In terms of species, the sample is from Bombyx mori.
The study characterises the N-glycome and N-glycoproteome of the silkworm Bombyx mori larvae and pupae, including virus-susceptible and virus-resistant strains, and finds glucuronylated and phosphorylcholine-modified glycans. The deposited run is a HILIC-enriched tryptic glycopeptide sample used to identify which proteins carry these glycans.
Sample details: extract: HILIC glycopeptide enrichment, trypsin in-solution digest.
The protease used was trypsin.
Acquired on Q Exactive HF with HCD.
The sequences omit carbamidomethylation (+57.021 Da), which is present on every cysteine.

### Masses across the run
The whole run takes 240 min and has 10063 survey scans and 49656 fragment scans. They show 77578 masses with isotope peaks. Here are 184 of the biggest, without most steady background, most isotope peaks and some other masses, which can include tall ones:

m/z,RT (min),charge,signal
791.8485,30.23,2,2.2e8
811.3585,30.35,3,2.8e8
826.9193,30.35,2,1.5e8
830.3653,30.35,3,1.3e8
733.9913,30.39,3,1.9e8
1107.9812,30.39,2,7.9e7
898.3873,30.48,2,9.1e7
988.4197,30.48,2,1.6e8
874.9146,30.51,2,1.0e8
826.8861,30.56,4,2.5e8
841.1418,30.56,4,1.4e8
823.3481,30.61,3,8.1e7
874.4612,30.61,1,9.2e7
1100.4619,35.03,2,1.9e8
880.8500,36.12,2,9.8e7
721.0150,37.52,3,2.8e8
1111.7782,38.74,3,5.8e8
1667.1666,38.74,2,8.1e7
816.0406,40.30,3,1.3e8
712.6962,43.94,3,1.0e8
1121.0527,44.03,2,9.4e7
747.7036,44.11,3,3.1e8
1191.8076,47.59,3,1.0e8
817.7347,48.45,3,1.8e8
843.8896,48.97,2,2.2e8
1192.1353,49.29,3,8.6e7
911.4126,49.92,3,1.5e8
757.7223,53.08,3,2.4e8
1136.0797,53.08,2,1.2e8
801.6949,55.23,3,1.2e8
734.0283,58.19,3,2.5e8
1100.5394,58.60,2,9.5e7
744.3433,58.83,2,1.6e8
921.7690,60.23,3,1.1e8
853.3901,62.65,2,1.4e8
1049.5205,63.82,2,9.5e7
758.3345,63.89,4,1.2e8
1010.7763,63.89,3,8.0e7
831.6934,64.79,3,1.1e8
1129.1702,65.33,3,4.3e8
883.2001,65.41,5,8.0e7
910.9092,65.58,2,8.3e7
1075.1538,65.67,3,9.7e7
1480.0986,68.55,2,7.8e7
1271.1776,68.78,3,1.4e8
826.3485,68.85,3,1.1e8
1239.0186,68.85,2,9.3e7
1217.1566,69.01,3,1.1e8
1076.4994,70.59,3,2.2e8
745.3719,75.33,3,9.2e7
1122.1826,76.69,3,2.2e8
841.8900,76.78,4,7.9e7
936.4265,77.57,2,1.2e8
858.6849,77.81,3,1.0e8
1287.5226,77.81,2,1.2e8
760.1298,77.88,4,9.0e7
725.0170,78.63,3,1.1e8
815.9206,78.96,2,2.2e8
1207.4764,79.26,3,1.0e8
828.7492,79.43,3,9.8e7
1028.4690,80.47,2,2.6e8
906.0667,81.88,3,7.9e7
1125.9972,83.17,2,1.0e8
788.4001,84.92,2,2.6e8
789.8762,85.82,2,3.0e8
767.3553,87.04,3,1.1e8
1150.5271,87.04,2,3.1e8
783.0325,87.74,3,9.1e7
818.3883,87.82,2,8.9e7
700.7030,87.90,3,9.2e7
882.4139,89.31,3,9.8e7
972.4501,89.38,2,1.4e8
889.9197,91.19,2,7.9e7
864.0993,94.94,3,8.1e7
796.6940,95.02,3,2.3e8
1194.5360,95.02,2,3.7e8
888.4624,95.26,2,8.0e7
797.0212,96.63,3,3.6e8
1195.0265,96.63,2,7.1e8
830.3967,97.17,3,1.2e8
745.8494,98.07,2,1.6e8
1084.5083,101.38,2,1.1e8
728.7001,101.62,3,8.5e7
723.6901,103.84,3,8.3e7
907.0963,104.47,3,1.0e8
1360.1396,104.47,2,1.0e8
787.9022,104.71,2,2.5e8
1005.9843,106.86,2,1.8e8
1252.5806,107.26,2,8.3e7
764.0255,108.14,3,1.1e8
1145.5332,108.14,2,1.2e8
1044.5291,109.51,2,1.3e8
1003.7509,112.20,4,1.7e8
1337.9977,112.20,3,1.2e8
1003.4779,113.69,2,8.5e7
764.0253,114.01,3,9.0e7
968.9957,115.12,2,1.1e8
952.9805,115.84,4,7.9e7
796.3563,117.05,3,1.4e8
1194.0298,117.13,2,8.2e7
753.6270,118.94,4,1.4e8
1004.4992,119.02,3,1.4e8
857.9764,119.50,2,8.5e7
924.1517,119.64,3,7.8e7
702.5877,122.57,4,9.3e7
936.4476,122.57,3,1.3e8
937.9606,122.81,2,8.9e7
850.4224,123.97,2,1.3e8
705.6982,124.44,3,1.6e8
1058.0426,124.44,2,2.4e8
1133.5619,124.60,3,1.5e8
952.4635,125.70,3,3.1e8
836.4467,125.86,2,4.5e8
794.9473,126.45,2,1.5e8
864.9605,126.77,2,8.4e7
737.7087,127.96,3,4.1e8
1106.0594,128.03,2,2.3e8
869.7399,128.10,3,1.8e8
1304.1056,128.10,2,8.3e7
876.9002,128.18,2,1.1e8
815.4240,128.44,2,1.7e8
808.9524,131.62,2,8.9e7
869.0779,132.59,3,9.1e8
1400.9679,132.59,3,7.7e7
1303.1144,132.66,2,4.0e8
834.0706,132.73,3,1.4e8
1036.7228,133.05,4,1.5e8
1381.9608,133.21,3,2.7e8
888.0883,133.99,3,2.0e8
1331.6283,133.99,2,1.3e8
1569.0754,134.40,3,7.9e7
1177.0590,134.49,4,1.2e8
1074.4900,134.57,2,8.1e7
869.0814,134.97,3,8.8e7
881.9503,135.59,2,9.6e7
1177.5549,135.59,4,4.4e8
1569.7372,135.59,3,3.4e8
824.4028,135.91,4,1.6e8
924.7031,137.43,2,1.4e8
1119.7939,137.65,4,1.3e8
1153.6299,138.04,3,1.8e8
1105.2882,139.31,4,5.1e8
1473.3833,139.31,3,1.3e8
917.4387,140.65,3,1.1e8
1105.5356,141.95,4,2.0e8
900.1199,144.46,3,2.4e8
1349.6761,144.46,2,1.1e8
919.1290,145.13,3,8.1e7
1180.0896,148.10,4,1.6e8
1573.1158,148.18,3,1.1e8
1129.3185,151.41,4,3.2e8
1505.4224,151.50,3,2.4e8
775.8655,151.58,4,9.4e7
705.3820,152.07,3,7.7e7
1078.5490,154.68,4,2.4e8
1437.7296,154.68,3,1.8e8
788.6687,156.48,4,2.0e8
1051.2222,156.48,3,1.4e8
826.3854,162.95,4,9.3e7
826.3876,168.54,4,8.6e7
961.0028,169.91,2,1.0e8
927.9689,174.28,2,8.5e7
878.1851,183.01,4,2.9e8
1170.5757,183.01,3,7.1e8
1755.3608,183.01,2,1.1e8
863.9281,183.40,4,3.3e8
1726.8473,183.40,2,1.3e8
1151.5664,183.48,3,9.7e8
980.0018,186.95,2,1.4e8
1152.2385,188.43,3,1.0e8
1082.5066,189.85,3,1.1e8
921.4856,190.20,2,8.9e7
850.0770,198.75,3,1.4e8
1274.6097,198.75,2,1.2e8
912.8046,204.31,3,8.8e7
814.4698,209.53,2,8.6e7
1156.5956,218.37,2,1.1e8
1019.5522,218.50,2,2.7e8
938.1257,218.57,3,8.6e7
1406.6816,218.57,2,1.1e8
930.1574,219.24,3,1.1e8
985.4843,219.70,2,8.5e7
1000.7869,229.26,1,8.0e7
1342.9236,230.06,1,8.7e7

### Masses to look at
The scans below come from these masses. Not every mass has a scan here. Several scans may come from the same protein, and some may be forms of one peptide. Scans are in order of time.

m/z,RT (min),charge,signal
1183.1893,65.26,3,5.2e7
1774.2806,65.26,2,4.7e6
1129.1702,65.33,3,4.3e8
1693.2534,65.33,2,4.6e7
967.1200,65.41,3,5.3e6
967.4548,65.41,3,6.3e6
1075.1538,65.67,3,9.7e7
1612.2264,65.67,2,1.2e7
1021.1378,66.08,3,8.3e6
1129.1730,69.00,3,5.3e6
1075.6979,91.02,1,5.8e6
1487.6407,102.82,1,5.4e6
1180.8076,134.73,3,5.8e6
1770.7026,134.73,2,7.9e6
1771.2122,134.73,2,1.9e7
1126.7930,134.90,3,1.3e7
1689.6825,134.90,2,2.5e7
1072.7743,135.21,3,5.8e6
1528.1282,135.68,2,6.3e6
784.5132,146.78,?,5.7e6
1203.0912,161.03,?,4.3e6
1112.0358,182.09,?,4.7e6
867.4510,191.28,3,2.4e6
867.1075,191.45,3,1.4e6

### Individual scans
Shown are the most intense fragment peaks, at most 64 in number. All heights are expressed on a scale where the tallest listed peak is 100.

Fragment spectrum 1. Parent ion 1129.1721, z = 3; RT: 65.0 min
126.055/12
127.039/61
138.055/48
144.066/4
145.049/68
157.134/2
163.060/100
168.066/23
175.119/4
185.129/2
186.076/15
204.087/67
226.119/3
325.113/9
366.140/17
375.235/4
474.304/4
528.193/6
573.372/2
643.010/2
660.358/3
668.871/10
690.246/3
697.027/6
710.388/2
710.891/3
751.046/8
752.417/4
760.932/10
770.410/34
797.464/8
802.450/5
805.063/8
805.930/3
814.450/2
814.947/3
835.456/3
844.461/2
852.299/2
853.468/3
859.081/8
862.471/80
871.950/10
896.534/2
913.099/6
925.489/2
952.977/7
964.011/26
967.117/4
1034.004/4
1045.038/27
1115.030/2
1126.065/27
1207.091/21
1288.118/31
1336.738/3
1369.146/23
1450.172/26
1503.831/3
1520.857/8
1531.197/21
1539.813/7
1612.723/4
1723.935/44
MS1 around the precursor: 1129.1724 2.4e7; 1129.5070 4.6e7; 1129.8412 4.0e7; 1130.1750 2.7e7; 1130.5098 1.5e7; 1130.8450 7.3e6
Peak annotations: y1 (175.119); y3 (375.235); y4 (474.304); y5 (573.372); y7 (797.464); y8 (896.534); y12 (1336.738); y12^2 (668.871); b2 (185.129); y12-NH3^2 (660.358); a2 (157.134); ox HexNAc fragment (138.055); ox HexNAc fragment (144.066); ox HexNAc-2H2O (168.066); ox HexNAc-H2O (186.076); ox HexNAc (204.087); ox HexHexNAc (366.140); ox Hex2HexNAc (528.193); Y2^3 (643.010); Y3^3 (697.027); Y4^3 (751.046); Y0^2 (760.932); Y5^3 (805.063); Y1^2 (862.471); Y2^2 (964.011); Y3^2 (1045.038); Y4^2 (1126.065); Y5^2 (1207.091); Y0 (1520.857); Y1 (1723.935); internal-PQ (226.119)
Candidate peptides:
#1 IAPQTN[Glycan:HexNAc2Hex9]VSHVVTVR	probable

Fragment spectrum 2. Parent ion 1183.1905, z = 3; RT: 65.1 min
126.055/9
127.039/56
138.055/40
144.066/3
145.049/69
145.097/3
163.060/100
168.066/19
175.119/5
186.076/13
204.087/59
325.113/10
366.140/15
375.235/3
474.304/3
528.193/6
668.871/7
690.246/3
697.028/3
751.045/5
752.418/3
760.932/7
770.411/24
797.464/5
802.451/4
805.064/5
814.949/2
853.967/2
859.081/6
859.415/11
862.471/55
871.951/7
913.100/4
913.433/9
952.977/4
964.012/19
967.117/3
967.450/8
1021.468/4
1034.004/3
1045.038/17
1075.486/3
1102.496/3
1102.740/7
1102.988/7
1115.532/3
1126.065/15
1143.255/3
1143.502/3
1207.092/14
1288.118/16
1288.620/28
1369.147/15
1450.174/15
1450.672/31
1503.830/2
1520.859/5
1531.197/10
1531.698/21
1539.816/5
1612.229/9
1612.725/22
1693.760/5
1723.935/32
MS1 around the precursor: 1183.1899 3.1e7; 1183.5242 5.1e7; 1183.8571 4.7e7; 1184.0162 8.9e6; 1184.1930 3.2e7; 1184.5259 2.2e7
Peak annotations: y1 (175.119); y3 (375.235); y4 (474.304); y7 (797.464); y12^2 (668.871); ox HexNAc fragment (138.055); ox HexNAc fragment (144.066); ox HexNAc-2H2O (168.066); ox HexNAc-H2O (186.076); ox HexNAc (204.087); ox HexHexNAc (366.140); ox Hex2HexNAc (528.193); Y3^3 (697.028); Y4^3 (751.045); Y0^2 (760.932); Y5^3 (805.064); Y1^2 (862.471); Y2^2 (964.012); Y3^2 (1045.038); Y4^2 (1126.065); Y5^2 (1207.092); Y0 (1520.859); Y1 (1723.935)
Candidate peptides:
#1 IAPQTN[Glycan:HexNAc2Hex10]VSHVVTVR	probable

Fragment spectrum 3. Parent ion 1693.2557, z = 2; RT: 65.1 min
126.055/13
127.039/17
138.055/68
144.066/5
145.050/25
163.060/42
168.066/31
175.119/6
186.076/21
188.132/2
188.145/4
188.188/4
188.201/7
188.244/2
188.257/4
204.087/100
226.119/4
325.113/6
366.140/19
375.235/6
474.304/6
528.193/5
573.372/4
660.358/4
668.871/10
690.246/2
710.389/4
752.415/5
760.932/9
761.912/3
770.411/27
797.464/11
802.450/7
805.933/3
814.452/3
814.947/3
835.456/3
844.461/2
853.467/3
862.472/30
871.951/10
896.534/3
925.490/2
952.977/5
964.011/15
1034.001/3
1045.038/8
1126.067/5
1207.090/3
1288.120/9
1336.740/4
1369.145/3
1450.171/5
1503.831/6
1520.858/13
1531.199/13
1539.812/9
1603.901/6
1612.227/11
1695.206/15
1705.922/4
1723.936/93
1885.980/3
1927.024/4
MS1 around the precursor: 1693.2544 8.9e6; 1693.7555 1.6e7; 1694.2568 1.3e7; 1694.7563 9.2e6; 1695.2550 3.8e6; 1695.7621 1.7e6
Peak annotations: y1 (175.119); y3 (375.235); y4 (474.304); y5 (573.372); y7 (797.464); y8 (896.534); y12 (1336.740); y12^2 (668.871); y12-NH3^2 (660.358); ox HexNAc fragment (138.055); ox HexNAc fragment (144.066); ox HexNAc-2H2O (168.066); ox HexNAc-H2O (186.076); ox HexNAc (204.087); ox HexHexNAc (366.140); ox Hex2HexNAc (528.193); Y0^2 (760.932); Y1^2 (862.472); Y2^2 (964.011); Y3^2 (1045.038); Y4^2 (1126.067); Y5^2 (1207.090); Y0 (1520.858); Y1 (1723.936); Y2 (1927.024); internal-PQ (226.119)
Candidate peptides:
#1 IAPQTN[Glycan:HexNAc2Hex9]VSHVVTVR	probable

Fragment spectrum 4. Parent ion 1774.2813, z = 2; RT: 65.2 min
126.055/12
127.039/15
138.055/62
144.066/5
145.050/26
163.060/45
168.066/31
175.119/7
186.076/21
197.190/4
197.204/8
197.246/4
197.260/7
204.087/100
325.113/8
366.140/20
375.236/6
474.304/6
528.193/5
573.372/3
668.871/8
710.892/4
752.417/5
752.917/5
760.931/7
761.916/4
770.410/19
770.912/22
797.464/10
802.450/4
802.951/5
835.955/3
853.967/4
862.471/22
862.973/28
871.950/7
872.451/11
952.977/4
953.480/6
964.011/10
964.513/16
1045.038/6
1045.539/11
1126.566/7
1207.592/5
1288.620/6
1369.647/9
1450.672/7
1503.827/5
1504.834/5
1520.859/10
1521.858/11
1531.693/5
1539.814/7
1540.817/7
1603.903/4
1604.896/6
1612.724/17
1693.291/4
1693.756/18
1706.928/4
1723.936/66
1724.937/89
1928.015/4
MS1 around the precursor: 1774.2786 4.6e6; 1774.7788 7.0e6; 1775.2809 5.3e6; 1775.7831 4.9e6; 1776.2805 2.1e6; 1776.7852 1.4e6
Peak annotations: y1 (175.119); y3 (375.236); y4 (474.304); y5 (573.372); y7 (797.464); y12^2 (668.871); ox HexNAc fragment (138.055); ox HexNAc fragment (144.066); ox HexNAc-2H2O (168.066); ox HexNAc-H2O (186.076); ox HexNAc (204.087); ox HexHexNAc (366.140); ox Hex2HexNAc (528.193); Y0^2 (760.931); Y1^2 (862.471); Y2^2 (964.011); Y3^2 (1045.038); Y0 (1520.859); Y1 (1723.936); Y1^2 isotope (862.973); Y2^2 isotope (964.513); Y3^2 isotope (1045.539); Y0 isotope (1521.858); Y1 isotope (1724.937)
Candidate peptides:
#1 IAPQTN[Glycan:HexNAc2Hex10]VSHVVTVR	probable

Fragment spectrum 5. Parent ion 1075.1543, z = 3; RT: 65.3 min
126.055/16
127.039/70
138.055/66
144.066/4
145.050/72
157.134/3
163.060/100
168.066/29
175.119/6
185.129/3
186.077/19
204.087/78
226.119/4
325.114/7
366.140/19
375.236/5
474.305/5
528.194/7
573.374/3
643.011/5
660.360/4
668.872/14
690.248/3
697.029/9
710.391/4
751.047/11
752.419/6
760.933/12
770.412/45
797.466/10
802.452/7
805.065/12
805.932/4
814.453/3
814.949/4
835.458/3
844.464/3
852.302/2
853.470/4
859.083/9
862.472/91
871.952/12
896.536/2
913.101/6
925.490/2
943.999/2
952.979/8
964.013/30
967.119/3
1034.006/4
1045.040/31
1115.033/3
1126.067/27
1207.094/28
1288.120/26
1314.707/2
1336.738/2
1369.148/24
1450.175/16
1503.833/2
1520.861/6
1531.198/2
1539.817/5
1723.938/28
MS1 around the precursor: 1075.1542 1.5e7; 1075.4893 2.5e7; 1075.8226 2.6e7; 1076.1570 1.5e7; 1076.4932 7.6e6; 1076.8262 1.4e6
Peak annotations: y1 (175.119); y3 (375.236); y4 (474.305); y5 (573.374); y7 (797.466); y8 (896.536); y12 (1336.738); y12^2 (668.872); b2 (185.129); y12-NH3^2 (660.360); a2 (157.134); ox HexNAc fragment (138.055); ox HexNAc fragment (144.066); ox HexNAc-2H2O (168.066); ox HexNAc-H2O (186.077); ox HexNAc (204.087); ox HexHexNAc (366.140); ox Hex2HexNAc (528.194); Y2^3 (643.011); Y3^3 (697.029); Y4^3 (751.047); Y0^2 (760.933); Y5^3 (805.065); Y1^2 (862.472); Y2^2 (964.013); Y3^2 (1045.040); Y4^2 (1126.067); Y5^2 (1207.094); Y0 (1520.861); Y1 (1723.938); internal-PQ (226.119)
Candidate peptides:
#1 IAPQTN[Glycan:HexNAc2Hex8]VSHVVTVR	probable

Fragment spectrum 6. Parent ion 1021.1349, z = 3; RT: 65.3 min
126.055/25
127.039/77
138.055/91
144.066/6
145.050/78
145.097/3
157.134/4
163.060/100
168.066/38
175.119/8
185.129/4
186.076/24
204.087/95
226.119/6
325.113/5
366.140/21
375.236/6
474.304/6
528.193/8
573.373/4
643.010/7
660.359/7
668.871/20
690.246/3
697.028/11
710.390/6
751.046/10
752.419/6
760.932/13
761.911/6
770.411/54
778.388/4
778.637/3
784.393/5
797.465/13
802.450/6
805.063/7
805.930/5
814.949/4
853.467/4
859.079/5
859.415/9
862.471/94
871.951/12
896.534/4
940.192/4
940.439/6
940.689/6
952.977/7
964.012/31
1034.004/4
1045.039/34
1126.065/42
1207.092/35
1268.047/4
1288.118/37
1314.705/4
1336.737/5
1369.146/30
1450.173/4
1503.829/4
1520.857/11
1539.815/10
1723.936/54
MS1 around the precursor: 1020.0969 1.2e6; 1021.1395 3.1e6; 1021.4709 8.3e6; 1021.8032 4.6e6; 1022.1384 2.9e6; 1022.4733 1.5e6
Peak annotations: y1 (175.119); y3 (375.236); y4 (474.304); y5 (573.373); y7 (797.465); y8 (896.534); y12 (1336.737); y12^2 (668.871); b2 (185.129); y12-NH3^2 (660.359); a2 (157.134); ox HexNAc fragment (138.055); ox HexNAc fragment (144.066); ox HexNAc-2H2O (168.066); ox HexNAc-H2O (186.076); ox HexNAc (204.087); ox HexHexNAc (366.140); ox Hex2HexNAc (528.193); Y2^3 (643.010); Y3^3 (697.028); Y4^3 (751.046); Y0^2 (760.932); Y5^3 (805.063); Y1^2 (862.471); Y2^2 (964.012); Y3^2 (1045.039); Y4^2 (1126.065); Y5^2 (1207.092); Y0 (1520.857); Y1 (1723.936); internal-PQ (226.119)
Candidate peptides:
#1 IAPQTN[Glycan:HexNAc2Hex7]VSHVVTVR	probable

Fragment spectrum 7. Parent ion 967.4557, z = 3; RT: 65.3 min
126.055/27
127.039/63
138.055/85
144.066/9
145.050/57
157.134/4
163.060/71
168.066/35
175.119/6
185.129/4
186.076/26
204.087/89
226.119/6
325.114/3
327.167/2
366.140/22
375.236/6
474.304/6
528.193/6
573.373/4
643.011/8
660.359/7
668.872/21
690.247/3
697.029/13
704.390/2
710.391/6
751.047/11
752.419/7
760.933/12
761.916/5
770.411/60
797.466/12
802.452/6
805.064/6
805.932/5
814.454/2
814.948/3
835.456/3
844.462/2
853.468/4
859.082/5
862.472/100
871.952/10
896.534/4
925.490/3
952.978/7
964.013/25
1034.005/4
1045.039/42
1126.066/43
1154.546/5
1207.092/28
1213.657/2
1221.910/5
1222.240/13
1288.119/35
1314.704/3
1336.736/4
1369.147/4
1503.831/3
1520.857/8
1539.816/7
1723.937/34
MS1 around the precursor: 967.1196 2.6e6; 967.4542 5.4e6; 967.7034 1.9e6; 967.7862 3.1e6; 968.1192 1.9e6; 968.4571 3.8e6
Peak annotations: y1 (175.119); y3 (375.236); y4 (474.304); y5 (573.373); y7 (797.466); y8 (896.534); y12 (1336.736); y12^2 (668.872); y13^2 (704.390); b2 (185.129); y12-NH3^2 (660.359); a2 (157.134); ox HexNAc fragment (138.055); ox HexNAc fragment (144.066); ox HexNAc-2H2O (168.066); ox HexNAc-H2O (186.076); ox HexNAc (204.087); ox HexHexNAc (366.140); ox Hex2HexNAc (528.193); Y2^3 (643.011); Y3^3 (697.029); Y4^3 (751.047); Y0^2 (760.933); Y5^3 (805.064); Y1^2 (862.472); Y2^2 (964.013); Y3^2 (1045.039); Y4^2 (1126.066); Y5^2 (1207.092); Y0 (1520.857); Y1 (1723.937); internal-PQ (226.119); internal-PQT (327.167)
Candidate peptides:
#1 IAPQTN[Glycan:HexNAc2Hex6]VSHVVTVR with an M+1 precursor	probable

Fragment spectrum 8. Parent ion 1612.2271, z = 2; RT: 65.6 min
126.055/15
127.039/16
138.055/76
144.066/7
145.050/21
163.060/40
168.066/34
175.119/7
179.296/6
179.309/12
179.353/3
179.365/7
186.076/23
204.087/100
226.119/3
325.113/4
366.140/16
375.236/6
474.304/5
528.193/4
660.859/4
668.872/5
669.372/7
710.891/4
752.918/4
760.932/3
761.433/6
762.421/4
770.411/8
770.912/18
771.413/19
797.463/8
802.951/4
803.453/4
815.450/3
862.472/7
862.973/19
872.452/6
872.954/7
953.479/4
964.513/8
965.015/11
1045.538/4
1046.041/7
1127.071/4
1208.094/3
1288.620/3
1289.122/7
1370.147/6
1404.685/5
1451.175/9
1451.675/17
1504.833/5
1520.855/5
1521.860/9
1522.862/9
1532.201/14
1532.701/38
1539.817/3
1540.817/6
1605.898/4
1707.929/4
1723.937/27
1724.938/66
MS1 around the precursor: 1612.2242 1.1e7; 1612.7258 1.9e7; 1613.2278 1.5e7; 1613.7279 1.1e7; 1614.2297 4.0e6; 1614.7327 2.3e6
Peak annotations: y1 (175.119); y3 (375.236); y4 (474.304); y7 (797.463); y12^2 (668.872); ox HexNAc fragment (138.055); ox HexNAc fragment (144.066); ox HexNAc-2H2O (168.066); ox HexNAc-H2O (186.076); ox HexNAc (204.087); ox HexHexNAc (366.140); ox Hex2HexNAc (528.193); Y0^2 (760.932); Y1^2 (862.472); Y0 (1520.855); Y1 (1723.937); internal-PQ (226.119); y12^2 isotope (669.372); Y0^2 isotope (761.433)
Candidate peptides:
#1 IAPQTN[Glycan:HexNAc2Hex8]VSHVVTVR	probable

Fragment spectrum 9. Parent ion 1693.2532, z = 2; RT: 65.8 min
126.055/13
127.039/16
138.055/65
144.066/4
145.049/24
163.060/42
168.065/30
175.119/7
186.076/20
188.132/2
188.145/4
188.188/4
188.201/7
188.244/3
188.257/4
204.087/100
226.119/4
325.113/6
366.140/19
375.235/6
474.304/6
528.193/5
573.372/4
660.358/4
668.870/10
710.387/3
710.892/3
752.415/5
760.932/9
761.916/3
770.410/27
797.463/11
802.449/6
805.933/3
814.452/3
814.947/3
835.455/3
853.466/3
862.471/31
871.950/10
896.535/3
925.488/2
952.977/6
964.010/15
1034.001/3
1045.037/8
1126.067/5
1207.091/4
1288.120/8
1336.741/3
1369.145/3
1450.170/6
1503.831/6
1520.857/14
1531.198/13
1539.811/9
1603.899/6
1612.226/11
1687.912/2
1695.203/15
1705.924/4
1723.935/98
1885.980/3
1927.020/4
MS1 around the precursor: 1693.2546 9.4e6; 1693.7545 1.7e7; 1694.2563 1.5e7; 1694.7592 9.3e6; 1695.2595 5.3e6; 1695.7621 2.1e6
Peak annotations: y1 (175.119); y3 (375.235); y4 (474.304); y5 (573.372); y7 (797.463); y8 (896.535); y12 (1336.741); y12^2 (668.870); y12-NH3^2 (660.358); ox HexNAc fragment (138.055); ox HexNAc fragment (144.066); ox HexNAc-2H2O (168.065); ox HexNAc-H2O (186.076); ox HexNAc (204.087); ox HexHexNAc (366.140); ox Hex2HexNAc (528.193); Y0^2 (760.932); Y1^2 (862.471); Y2^2 (964.010); Y3^2 (1045.037); Y4^2 (1126.067); Y5^2 (1207.091); Y0 (1520.857); Y1 (1723.935); Y2 (1927.020); internal-PQ (226.119)
Candidate peptides:
#1 IAPQTN[Glycan:HexNAc2Hex9]VSHVVTVR	probable

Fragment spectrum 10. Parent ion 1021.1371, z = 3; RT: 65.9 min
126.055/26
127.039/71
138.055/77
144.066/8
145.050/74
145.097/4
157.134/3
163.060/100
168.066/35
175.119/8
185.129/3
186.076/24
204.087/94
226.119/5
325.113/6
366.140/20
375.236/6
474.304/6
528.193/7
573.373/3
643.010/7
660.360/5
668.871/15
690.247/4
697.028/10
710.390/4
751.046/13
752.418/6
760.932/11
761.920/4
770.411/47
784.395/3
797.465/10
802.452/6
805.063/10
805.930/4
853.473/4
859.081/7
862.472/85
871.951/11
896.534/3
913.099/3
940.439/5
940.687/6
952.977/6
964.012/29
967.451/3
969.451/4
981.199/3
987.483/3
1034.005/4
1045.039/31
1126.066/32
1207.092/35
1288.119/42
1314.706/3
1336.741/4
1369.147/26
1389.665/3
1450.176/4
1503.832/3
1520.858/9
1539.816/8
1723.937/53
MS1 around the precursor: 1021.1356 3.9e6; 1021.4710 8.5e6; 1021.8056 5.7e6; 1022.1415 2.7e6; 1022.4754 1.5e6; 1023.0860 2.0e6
Peak annotations: y1 (175.119); y3 (375.236); y4 (474.304); y5 (573.373); y7 (797.465); y8 (896.534); y12 (1336.741); y12^2 (668.871); b2 (185.129); y12-NH3^2 (660.360); a2 (157.134); ox HexNAc fragment (138.055); ox HexNAc fragment (144.066); ox HexNAc-2H2O (168.066); ox HexNAc-H2O (186.076); ox HexNAc (204.087); ox HexHexNAc (366.140); ox Hex2HexNAc (528.193); Y2^3 (643.010); Y3^3 (697.028); Y4^3 (751.046); Y0^2 (760.932); Y5^3 (805.063); Y1^2 (862.472); Y2^2 (964.012); Y3^2 (1045.039); Y4^2 (1126.066); Y5^2 (1207.092); Y0 (1520.858); Y1 (1723.937); internal-PQ (226.119)
Candidate peptides:
#1 IAPQTN[Glycan:HexNAc2Hex7]VSHVVTVR	probable

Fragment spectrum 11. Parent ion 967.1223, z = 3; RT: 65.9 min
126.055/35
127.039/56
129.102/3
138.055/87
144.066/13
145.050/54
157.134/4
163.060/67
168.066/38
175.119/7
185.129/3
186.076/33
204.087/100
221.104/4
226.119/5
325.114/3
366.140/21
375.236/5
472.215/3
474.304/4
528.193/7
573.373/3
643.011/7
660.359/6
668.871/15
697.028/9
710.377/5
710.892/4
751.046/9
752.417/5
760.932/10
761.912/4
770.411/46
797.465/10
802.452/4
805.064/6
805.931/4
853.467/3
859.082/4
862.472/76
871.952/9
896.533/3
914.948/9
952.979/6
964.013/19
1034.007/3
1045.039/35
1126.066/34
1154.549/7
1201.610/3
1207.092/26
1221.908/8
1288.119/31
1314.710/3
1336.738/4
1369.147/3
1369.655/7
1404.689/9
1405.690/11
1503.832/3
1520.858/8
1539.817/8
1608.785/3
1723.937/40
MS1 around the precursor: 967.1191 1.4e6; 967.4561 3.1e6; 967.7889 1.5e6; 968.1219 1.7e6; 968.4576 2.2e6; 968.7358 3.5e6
Peak annotations: y1 (175.119); y3 (375.236); y4 (474.304); y5 (573.373); y7 (797.465); y8 (896.533); y12 (1336.738); y12^2 (668.871); b2 (185.129); y12-NH3^2 (660.359); a2 (157.134); ox HexNAc fragment (138.055); ox HexNAc fragment (144.066); ox HexNAc-2H2O (168.066); ox HexNAc-H2O (186.076); ox HexNAc (204.087); ox HexHexNAc (366.140); ox Hex2HexNAc (528.193); Y2^3 (643.011); Y3^3 (697.028); Y4^3 (751.046); Y0^2 (760.932); Y5^3 (805.064); Y1^2 (862.472); Y2^2 (964.013); Y3^2 (1045.039); Y4^2 (1126.066); Y5^2 (1207.092); Y0 (1520.858); Y1 (1723.937); internal-PQ (226.119)
Candidate peptides:
#1 IAPQTNVSHVVTVR with an N-glycan of about 1378 Da, composition not settled	probable

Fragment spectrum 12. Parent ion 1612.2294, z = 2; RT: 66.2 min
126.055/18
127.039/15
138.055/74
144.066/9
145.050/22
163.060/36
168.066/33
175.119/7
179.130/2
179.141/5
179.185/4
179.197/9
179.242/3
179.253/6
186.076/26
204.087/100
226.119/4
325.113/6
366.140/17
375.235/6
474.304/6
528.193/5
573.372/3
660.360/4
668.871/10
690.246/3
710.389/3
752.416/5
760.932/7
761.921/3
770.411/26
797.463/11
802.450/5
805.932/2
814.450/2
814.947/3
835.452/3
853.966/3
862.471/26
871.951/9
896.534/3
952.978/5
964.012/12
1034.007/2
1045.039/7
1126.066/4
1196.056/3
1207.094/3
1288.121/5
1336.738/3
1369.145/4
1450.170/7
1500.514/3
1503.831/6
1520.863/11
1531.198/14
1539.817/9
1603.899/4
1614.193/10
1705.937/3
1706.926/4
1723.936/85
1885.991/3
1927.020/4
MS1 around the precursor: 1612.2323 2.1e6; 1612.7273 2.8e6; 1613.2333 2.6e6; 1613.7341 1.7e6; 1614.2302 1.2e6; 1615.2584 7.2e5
Peak annotations: y1 (175.119); y3 (375.235); y4 (474.304); y5 (573.372); y7 (797.463); y8 (896.534); y12 (1336.738); y12^2 (668.871); y12-NH3^2 (660.360); ox HexNAc fragment (138.055); ox HexNAc fragment (144.066); ox HexNAc-2H2O (168.066); ox HexNAc-H2O (186.076); ox HexNAc (204.087); ox HexHexNAc (366.140); ox Hex2HexNAc (528.193); Y0^2 (760.932); Y1^2 (862.471); Y2^2 (964.012); Y3^2 (1045.039); Y4^2 (1126.066); Y5^2 (1207.094); Y0 (1520.863); Y1 (1723.936); Y2 (1927.020); internal-PQ (226.119)
Candidate peptides:
#1 IAPQTN[Glycan:HexNAc2Hex8]VSHVVTVR	probable

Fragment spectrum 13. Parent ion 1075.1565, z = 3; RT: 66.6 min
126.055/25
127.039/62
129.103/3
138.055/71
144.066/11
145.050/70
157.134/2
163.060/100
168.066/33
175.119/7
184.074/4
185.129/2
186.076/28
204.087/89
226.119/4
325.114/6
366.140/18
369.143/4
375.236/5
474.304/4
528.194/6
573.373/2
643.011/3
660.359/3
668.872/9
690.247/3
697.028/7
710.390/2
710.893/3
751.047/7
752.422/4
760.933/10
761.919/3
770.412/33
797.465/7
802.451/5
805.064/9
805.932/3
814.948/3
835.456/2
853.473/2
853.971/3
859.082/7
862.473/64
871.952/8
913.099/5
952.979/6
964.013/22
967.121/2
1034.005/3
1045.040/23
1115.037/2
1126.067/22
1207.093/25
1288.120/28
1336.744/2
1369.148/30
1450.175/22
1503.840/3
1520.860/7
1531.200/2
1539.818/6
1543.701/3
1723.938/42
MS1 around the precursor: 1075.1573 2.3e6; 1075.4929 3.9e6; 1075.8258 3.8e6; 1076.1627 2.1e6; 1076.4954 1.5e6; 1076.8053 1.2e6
Peak annotations: y1 (175.119); y3 (375.236); y4 (474.304); y5 (573.373); y7 (797.465); y12 (1336.744); y12^2 (668.872); b2 (185.129); y12-NH3^2 (660.359); a2 (157.134); ox HexNAc fragment (138.055); ox HexNAc fragment (144.066); ox HexNAc-2H2O (168.066); ox HexNAc-H2O (186.076); ox HexNAc (204.087); ox HexHexNAc (366.140); ox Hex2HexNAc (528.194); Y2^3 (643.011); Y3^3 (697.028); Y4^3 (751.047); Y0^2 (760.933); Y5^3 (805.064); Y1^2 (862.473); Y2^2 (964.013); Y3^2 (1045.040); Y4^2 (1126.067); Y5^2 (1207.093); Y0 (1520.860); Y1 (1723.938); internal-PQ (226.119)
Candidate peptides:
#1 IAPQTN[Glycan:HexNAc2Hex8]VSHVVTVR	probable

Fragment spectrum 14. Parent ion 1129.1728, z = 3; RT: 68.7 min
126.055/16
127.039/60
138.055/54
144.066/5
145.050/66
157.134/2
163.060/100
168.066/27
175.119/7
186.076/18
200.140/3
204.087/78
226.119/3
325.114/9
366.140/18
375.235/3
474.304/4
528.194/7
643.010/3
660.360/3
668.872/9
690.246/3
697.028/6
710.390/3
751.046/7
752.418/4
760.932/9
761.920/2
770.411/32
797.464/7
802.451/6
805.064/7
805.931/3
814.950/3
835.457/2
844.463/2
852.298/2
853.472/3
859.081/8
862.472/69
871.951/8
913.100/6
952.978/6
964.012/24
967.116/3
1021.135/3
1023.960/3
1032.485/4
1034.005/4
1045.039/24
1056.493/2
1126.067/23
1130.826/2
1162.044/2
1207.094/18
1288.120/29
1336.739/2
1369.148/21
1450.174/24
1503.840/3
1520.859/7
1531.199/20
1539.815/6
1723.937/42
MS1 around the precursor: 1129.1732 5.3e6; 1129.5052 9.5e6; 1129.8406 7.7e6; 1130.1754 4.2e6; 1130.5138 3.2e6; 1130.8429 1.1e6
Peak annotations: y1 (175.119); y3 (375.235); y4 (474.304); y7 (797.464); y12 (1336.739); y12^2 (668.872); y12-NH3^2 (660.360); a2 (157.134); ox HexNAc fragment (138.055); ox HexNAc fragment (144.066); ox HexNAc-2H2O (168.066); ox HexNAc-H2O (186.076); ox HexNAc (204.087); ox HexHexNAc (366.140); ox Hex2HexNAc (528.194); Y2^3 (643.010); Y3^3 (697.028); Y4^3 (751.046); Y0^2 (760.932); Y5^3 (805.064); Y1^2 (862.472); Y2^2 (964.012); Y3^2 (1045.039); Y4^2 (1126.067); Y5^2 (1207.094); Y0 (1520.859); Y1 (1723.937); internal-PQ (226.119)
Candidate peptides:
#1 IAPQTN[Glycan:HexNAc2Hex9]VSHVVTVR	probable

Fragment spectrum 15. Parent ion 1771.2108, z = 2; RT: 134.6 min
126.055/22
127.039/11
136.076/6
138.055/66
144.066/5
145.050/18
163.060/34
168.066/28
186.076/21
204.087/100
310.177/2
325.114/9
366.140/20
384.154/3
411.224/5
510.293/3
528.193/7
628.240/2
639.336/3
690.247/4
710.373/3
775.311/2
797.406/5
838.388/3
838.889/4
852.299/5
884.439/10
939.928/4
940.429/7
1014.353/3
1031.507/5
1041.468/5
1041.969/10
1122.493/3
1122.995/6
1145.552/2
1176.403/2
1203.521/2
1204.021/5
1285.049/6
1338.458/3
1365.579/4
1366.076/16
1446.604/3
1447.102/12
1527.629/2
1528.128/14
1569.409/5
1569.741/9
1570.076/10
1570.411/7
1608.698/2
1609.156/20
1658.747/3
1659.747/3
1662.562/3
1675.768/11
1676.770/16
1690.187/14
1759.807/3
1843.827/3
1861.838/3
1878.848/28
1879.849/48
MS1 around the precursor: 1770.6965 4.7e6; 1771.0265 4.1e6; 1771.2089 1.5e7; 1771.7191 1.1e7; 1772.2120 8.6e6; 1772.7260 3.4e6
Peak annotations: y2 (310.177); y3 (411.224); y4 (510.293); y5 (639.336); y6 (710.373); y7 (797.406); y8 (884.439); y9 (1031.507); y10 (1145.552); b3 (384.154); b5-NH3 (628.240); b6-NH3 (775.311); ox HexNAc fragment (138.055); ox HexNAc fragment (144.066); ox HexNAc-2H2O (168.066); ox HexNAc-H2O (186.076); ox HexNAc (204.087); ox HexHexNAc (366.140); ox Hex2HexNAc (528.193); Y0^2 (838.388); Y1^2 (939.928); Y2^2 (1041.468); Y3^2 (1122.493); Y4^2 (1203.521); Y0 (1675.768); Y1 (1878.848); imm Y (136.076); Y0^2 isotope (838.889); Y1^2 isotope (940.429); Y2^2 isotope (1041.969); Y3^2 isotope (1122.995); Y4^2 isotope (1204.021); Y0 isotope (1676.770); Y1 isotope (1879.849)
Candidate peptides:
#1 YGYFN[Glycan:HexNAc2Hex9]FSSAEVTYK with an M+1 precursor	probable

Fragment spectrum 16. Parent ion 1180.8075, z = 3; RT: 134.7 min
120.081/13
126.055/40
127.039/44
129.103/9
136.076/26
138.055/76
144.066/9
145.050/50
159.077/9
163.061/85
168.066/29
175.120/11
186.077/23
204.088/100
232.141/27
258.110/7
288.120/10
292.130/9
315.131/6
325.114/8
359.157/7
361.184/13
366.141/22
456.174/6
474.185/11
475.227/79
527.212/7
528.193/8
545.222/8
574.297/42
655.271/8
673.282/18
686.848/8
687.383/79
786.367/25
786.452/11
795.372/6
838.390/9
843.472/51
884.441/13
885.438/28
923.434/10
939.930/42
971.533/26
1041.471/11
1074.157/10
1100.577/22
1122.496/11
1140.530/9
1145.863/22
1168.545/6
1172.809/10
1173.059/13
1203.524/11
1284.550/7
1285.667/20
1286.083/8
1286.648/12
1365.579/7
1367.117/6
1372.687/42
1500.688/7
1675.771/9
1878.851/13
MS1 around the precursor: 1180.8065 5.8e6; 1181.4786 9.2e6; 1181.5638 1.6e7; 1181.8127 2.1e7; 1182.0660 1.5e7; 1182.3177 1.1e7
Peak annotations: none made
Candidate peptides: no peptide assigned

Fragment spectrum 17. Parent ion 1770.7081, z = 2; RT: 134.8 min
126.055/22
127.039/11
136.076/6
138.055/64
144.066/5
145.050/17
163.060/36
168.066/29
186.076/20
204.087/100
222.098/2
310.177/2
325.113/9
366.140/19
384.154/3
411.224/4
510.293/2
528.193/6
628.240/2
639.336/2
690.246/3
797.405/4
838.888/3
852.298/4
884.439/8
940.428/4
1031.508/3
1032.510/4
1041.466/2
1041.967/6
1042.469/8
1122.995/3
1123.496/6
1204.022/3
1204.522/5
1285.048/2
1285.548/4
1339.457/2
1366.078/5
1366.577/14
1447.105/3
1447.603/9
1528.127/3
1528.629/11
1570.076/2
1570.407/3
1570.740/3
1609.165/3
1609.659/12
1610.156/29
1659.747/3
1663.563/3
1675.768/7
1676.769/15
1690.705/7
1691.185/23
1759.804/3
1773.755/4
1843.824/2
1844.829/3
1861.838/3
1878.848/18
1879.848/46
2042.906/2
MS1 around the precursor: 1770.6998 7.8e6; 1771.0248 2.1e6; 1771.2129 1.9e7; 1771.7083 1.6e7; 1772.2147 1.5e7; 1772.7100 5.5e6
Peak annotations: y2 (310.177); y3 (411.224); y4 (510.293); y5 (639.336); y7 (797.405); y8 (884.439); y9 (1031.508); b3 (384.154); b5-NH3 (628.240); ox HexNAc fragment (138.055); ox HexNAc fragment (144.066); ox HexNAc-2H2O (168.066); ox HexNAc-H2O (186.076); ox HexNAc (204.087); ox HexHexNAc (366.140); ox Hex2HexNAc (528.193); Y2^2 (1041.466); Y0 (1675.768); Y1 (1878.848); imm Y (136.076); y9 isotope (1032.510); Y2^2 isotope (1041.967); Y2^2 2nd isotope (1042.469)
Candidate peptides:
#1 YGYFN[Glycan:HexNAc2Hex9]FSSAEVTYK	probable

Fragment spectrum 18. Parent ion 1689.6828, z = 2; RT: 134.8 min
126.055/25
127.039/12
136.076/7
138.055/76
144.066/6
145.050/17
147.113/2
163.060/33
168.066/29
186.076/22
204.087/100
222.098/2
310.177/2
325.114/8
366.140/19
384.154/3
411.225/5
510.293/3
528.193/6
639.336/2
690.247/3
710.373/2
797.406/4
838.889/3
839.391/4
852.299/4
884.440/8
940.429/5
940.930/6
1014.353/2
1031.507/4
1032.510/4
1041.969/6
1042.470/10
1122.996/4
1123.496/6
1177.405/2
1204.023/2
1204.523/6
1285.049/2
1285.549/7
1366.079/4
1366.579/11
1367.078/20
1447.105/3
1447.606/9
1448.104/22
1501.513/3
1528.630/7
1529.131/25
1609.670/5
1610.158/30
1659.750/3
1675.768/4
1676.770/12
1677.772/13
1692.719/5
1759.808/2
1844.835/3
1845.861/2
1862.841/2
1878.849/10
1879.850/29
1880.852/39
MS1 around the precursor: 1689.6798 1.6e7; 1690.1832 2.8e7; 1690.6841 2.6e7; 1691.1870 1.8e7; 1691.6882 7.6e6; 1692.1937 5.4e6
Peak annotations: y1 (147.113); y2 (310.177); y3 (411.225); y4 (510.293); y5 (639.336); y6 (710.373); y7 (797.406); y8 (884.440); y9 (1031.507); b3 (384.154); ox HexNAc fragment (138.055); ox HexNAc fragment (144.066); ox HexNAc-2H2O (168.066); ox HexNAc-H2O (186.076); ox HexNAc (204.087); ox HexHexNAc (366.140); ox Hex2HexNAc (528.193); Y0 (1675.768); Y1 (1878.849); imm Y (136.076); y9 isotope (1032.510)
Candidate peptides:
#1 YGYFN[Glycan:HexNAc2Hex8]FSSAEVTYK	probable

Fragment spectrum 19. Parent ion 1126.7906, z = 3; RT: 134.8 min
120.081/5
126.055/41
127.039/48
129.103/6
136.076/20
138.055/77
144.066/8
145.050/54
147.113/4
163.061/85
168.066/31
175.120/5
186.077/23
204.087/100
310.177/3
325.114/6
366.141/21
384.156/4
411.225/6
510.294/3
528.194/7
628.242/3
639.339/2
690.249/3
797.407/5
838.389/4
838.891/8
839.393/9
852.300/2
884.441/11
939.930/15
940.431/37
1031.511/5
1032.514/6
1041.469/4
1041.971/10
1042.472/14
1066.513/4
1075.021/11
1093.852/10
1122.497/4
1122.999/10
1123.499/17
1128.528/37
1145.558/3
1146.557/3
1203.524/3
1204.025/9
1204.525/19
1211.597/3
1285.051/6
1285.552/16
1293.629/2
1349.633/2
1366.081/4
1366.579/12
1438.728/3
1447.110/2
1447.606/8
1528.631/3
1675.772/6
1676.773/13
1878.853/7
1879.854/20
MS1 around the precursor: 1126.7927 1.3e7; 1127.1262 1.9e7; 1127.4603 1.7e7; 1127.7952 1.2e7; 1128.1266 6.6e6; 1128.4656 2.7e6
Peak annotations: y1 (147.113); y2 (310.177); y3 (411.225); y4 (510.294); y5 (639.339); y7 (797.407); y8 (884.441); y9 (1031.511); y10 (1145.558); b3 (384.156); y1-H2O (129.103); y10-NH3 (1128.528); b5-NH3 (628.242); ox HexNAc fragment (138.055); ox HexNAc fragment (144.066); ox HexNAc-2H2O (168.066); ox HexNAc-H2O (186.077); ox HexNAc (204.087); ox HexHexNAc (366.141); ox Hex2HexNAc (528.194); Y0^2 (838.389); Y1^2 (939.930); Y2^2 (1041.469); Y3^2 (1122.497); Y4^2 (1203.524); Y0 (1675.772); Y1 (1878.853); imm F (120.081); imm Y (136.076); Y0^2 isotope (838.891); Y0^2 2nd isotope (839.393); y9 isotope (1032.514); Y3^2 isotope (1122.999); Y3^2 2nd isotope (1123.499); y10 isotope (1146.557)
Candidate peptides:
#1 YGYFN[Glycan:HexNAc2Hex8]FSSAEVTYK	probable

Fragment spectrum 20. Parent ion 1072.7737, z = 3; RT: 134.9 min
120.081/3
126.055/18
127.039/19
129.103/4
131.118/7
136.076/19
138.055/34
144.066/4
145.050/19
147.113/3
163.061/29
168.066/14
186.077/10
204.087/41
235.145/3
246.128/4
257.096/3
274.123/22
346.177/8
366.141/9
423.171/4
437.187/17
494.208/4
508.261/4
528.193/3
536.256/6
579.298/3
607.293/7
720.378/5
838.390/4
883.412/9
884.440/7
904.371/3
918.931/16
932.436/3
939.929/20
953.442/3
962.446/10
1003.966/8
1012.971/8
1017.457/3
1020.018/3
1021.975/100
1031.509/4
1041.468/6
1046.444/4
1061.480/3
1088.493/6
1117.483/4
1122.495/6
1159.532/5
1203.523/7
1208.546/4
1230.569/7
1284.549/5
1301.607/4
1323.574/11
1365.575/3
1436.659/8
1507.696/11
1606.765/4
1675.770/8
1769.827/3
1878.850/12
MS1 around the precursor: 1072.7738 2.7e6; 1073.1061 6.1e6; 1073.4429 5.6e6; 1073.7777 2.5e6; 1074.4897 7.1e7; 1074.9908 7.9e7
Peak annotations: y1 (147.113); y8 (884.440); y9 (1031.509); y1-H2O (129.103); ox HexNAc fragment (138.055); ox HexNAc fragment (144.066); ox HexNAc-2H2O (168.066); ox HexNAc-H2O (186.077); ox HexNAc (204.087); ox HexHexNAc (366.141); ox Hex2HexNAc (528.193); Y0^2 (838.390); Y1^2 (939.929); Y2^2 (1041.468); Y3^2 (1122.495); Y4^2 (1203.523); Y5^2 (1284.549); Y0 (1675.770); Y1 (1878.850); imm F (120.081); imm Y (136.076)
Candidate peptides:
#1 YGYFN[Glycan:HexNAc2Hex7]FSSAEVTYK	probable

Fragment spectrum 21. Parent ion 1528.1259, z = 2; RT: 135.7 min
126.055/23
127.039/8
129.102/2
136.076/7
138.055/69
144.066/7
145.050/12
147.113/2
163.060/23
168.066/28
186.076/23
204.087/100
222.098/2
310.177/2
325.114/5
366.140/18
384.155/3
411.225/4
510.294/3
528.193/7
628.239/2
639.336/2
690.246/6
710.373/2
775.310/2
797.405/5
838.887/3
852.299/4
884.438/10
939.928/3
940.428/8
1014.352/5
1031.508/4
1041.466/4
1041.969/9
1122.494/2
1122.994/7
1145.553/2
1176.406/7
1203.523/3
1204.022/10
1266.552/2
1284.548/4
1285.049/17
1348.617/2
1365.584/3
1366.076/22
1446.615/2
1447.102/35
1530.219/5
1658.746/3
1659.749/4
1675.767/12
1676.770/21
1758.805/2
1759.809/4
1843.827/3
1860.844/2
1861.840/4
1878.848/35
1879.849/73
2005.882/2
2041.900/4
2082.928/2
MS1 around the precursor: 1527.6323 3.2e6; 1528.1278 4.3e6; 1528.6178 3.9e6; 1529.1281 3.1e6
Peak annotations: y1 (147.113); y2 (310.177); y3 (411.225); y4 (510.294); y5 (639.336); y6 (710.373); y7 (797.405); y8 (884.438); y9 (1031.508); y10 (1145.553); b3 (384.155); y1-H2O (129.102); b5-NH3 (628.239); b6-NH3 (775.310); ox HexNAc fragment (138.055); ox HexNAc fragment (144.066); ox HexNAc-2H2O (168.066); ox HexNAc-H2O (186.076); ox HexNAc (204.087); ox HexHexNAc (366.140); ox Hex2HexNAc (528.193); Y1^2 (939.928); Y2^2 (1041.466); Y3^2 (1122.494); Y4^2 (1203.523); Y5^2 (1284.548); Y0 (1675.767); Y1 (1878.848); imm Y (136.076); Y1^2 isotope (940.428); Y2^2 isotope (1041.969); Y3^2 isotope (1122.994); Y4^2 isotope (1204.022); Y5^2 isotope (1285.049); Y0 isotope (1676.770); Y1 isotope (1879.849)
Candidate peptides:
#1 YGYFN[Glycan:HexNAc2Hex6]FSSAEVTYK with an M+1 precursor	probable

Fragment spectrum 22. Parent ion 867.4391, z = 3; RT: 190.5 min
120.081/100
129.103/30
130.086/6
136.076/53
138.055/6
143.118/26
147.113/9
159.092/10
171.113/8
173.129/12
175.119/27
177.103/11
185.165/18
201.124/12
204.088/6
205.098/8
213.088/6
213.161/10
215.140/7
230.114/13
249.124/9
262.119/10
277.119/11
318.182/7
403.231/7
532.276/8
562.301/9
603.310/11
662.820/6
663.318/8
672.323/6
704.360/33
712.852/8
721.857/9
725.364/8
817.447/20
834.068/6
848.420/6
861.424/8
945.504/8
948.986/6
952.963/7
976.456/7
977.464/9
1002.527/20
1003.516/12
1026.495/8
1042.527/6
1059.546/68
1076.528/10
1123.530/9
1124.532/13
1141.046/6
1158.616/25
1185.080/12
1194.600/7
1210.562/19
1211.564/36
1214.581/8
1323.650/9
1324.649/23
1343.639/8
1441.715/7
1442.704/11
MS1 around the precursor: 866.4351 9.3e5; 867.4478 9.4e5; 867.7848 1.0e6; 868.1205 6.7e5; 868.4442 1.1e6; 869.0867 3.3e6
Peak annotations: y1 (175.119); y3 (403.231); y4 (532.276); y5 (603.310); y6 (704.360); y7 (817.447); y8 (945.504); y9 (1002.527); y10 (1059.546); y11 (1158.616); y22^2 (1194.600); b2 (213.161); b12 (1343.639); b12^2 (672.323); b13 (1442.704); b13^2 (721.857); b18^2 (948.986); y10-NH3 (1042.527); b12-H2O^2 (663.318); b13-H2O^2 (712.852); a2 (185.165); internal-TV-CO (173.129); internal-GF-CO (177.103); internal-TV (201.124); internal-GF (205.098); internal-PD (213.088); internal-LT (215.140); internal-FT (249.124); imm F (120.081)
Candidate peptides:
#1 LVDN[Deamidated]GFHPDVFTVVGGQLTAEIDR	likely

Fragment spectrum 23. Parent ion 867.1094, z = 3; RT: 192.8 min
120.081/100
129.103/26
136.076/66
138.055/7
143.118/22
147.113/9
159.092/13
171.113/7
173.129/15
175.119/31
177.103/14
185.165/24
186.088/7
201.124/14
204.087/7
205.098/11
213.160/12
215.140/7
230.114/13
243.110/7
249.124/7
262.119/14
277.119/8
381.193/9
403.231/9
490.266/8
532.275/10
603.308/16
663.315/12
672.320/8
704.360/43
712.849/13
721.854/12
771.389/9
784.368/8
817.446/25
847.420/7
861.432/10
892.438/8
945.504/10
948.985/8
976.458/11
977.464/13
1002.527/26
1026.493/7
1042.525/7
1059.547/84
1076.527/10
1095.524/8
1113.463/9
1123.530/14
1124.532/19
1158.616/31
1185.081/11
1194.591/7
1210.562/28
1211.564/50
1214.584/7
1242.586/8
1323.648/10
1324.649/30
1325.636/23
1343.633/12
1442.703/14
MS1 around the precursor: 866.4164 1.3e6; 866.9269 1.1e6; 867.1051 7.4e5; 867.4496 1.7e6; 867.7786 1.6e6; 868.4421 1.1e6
Peak annotations: y1 (175.119); y3 (403.231); y4 (532.275); y5 (603.308); y6 (704.360); y7 (817.446); y8 (945.504); y9 (1002.527); y10 (1059.547); y11 (1158.616); b2 (213.160); y10-NH3 (1042.525); y22-H2O^2 (1185.081); b10-H2O (1076.527); b12-H2O (1324.649); b12-NH3^2 (663.315); b13-NH3^2 (712.849); a2 (185.165); prec-NH3^3 (861.432); internal-TV-CO (173.129); internal-GF-CO (177.103); internal-GQ (186.088); internal-TV (201.124); internal-GF (205.098); internal-LT (215.140); internal-GGQ (243.110); internal-FT (249.124); imm F (120.081)
Candidate peptides:
#1 LVDNGFHPDVFTVVGGQLTAEIDR	probable

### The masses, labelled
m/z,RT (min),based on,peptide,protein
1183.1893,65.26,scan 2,IAPQTN[Glycan:HexNAc2Hex10]VSHVVTVR,Translocon-associated protein subunit beta (Q2F5V9)
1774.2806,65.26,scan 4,IAPQTN[Glycan:HexNAc2Hex10]VSHVVTVR,Translocon-associated protein subunit beta (Q2F5V9)
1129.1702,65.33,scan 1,IAPQTN[Glycan:HexNAc2Hex9]VSHVVTVR,Translocon-associated protein subunit beta (Q2F5V9)
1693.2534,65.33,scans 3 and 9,IAPQTN[Glycan:HexNAc2Hex9]VSHVVTVR,Translocon-associated protein subunit beta (Q2F5V9)
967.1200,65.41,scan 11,"IAPQTNVSHVVTVR with an N-glycan of about 1378 Da, composition not settled",Translocon-associated protein subunit beta (Q2F5V9)
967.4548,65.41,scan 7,IAPQTN[Glycan:HexNAc2Hex6]VSHVVTVR with an M+1 precursor,Translocon-associated protein subunit beta (Q2F5V9)
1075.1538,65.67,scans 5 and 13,IAPQTN[Glycan:HexNAc2Hex8]VSHVVTVR,Translocon-associated protein subunit beta (Q2F5V9)
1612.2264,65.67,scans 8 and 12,IAPQTN[Glycan:HexNAc2Hex8]VSHVVTVR,Translocon-associated protein subunit beta (Q2F5V9)
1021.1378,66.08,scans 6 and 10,IAPQTN[Glycan:HexNAc2Hex7]VSHVVTVR,Translocon-associated protein subunit beta (Q2F5V9)
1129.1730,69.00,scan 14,IAPQTN[Glycan:HexNAc2Hex9]VSHVVTVR,Translocon-associated protein subunit beta (Q2F5V9)
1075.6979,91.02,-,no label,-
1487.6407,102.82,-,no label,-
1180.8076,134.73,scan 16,no label,-
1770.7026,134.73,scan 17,YGYFN[Glycan:HexNAc2Hex9]FSSAEVTYK,Translocon-associated protein subunit beta (Q2F5V9)
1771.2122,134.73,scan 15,YGYFN[Glycan:HexNAc2Hex9]FSSAEVTYK with an M+1 precursor,Translocon-associated protein subunit beta (Q2F5V9)
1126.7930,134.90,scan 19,YGYFN[Glycan:HexNAc2Hex8]FSSAEVTYK,Translocon-associated protein subunit beta (Q2F5V9)
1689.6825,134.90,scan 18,YGYFN[Glycan:HexNAc2Hex8]FSSAEVTYK,Translocon-associated protein subunit beta (Q2F5V9)
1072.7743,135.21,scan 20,YGYFN[Glycan:HexNAc2Hex7]FSSAEVTYK,Translocon-associated protein subunit beta (Q2F5V9)
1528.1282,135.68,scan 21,YGYFN[Glycan:HexNAc2Hex6]FSSAEVTYK with an M+1 precursor,Translocon-associated protein subunit beta (Q2F5V9)
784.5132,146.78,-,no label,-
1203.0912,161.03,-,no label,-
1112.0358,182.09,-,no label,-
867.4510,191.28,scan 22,LVDN[Deamidated]GFHPDVFTVVGGQLTAEIDR (uncertain),"Translocon-associated protein subunit beta (Q2F5V9), if the peptide is right"
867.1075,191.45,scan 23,LVDNGFHPDVFTVVGGQLTAEIDR,Translocon-associated protein subunit beta (Q2F5V9)

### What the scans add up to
- Scans 1, 2, 3, 4, 5, 6, 7, 8, 9, 10, 11, 12, 13, 14, 15, 17, 18, 19, 20, 21 and 23: 3 peptides of Translocon-associated protein subunit beta (732862, Q2F5V9). These scans cover residues 63-100 and 104-117 of its 190 residues. Scan 22 may belong here too.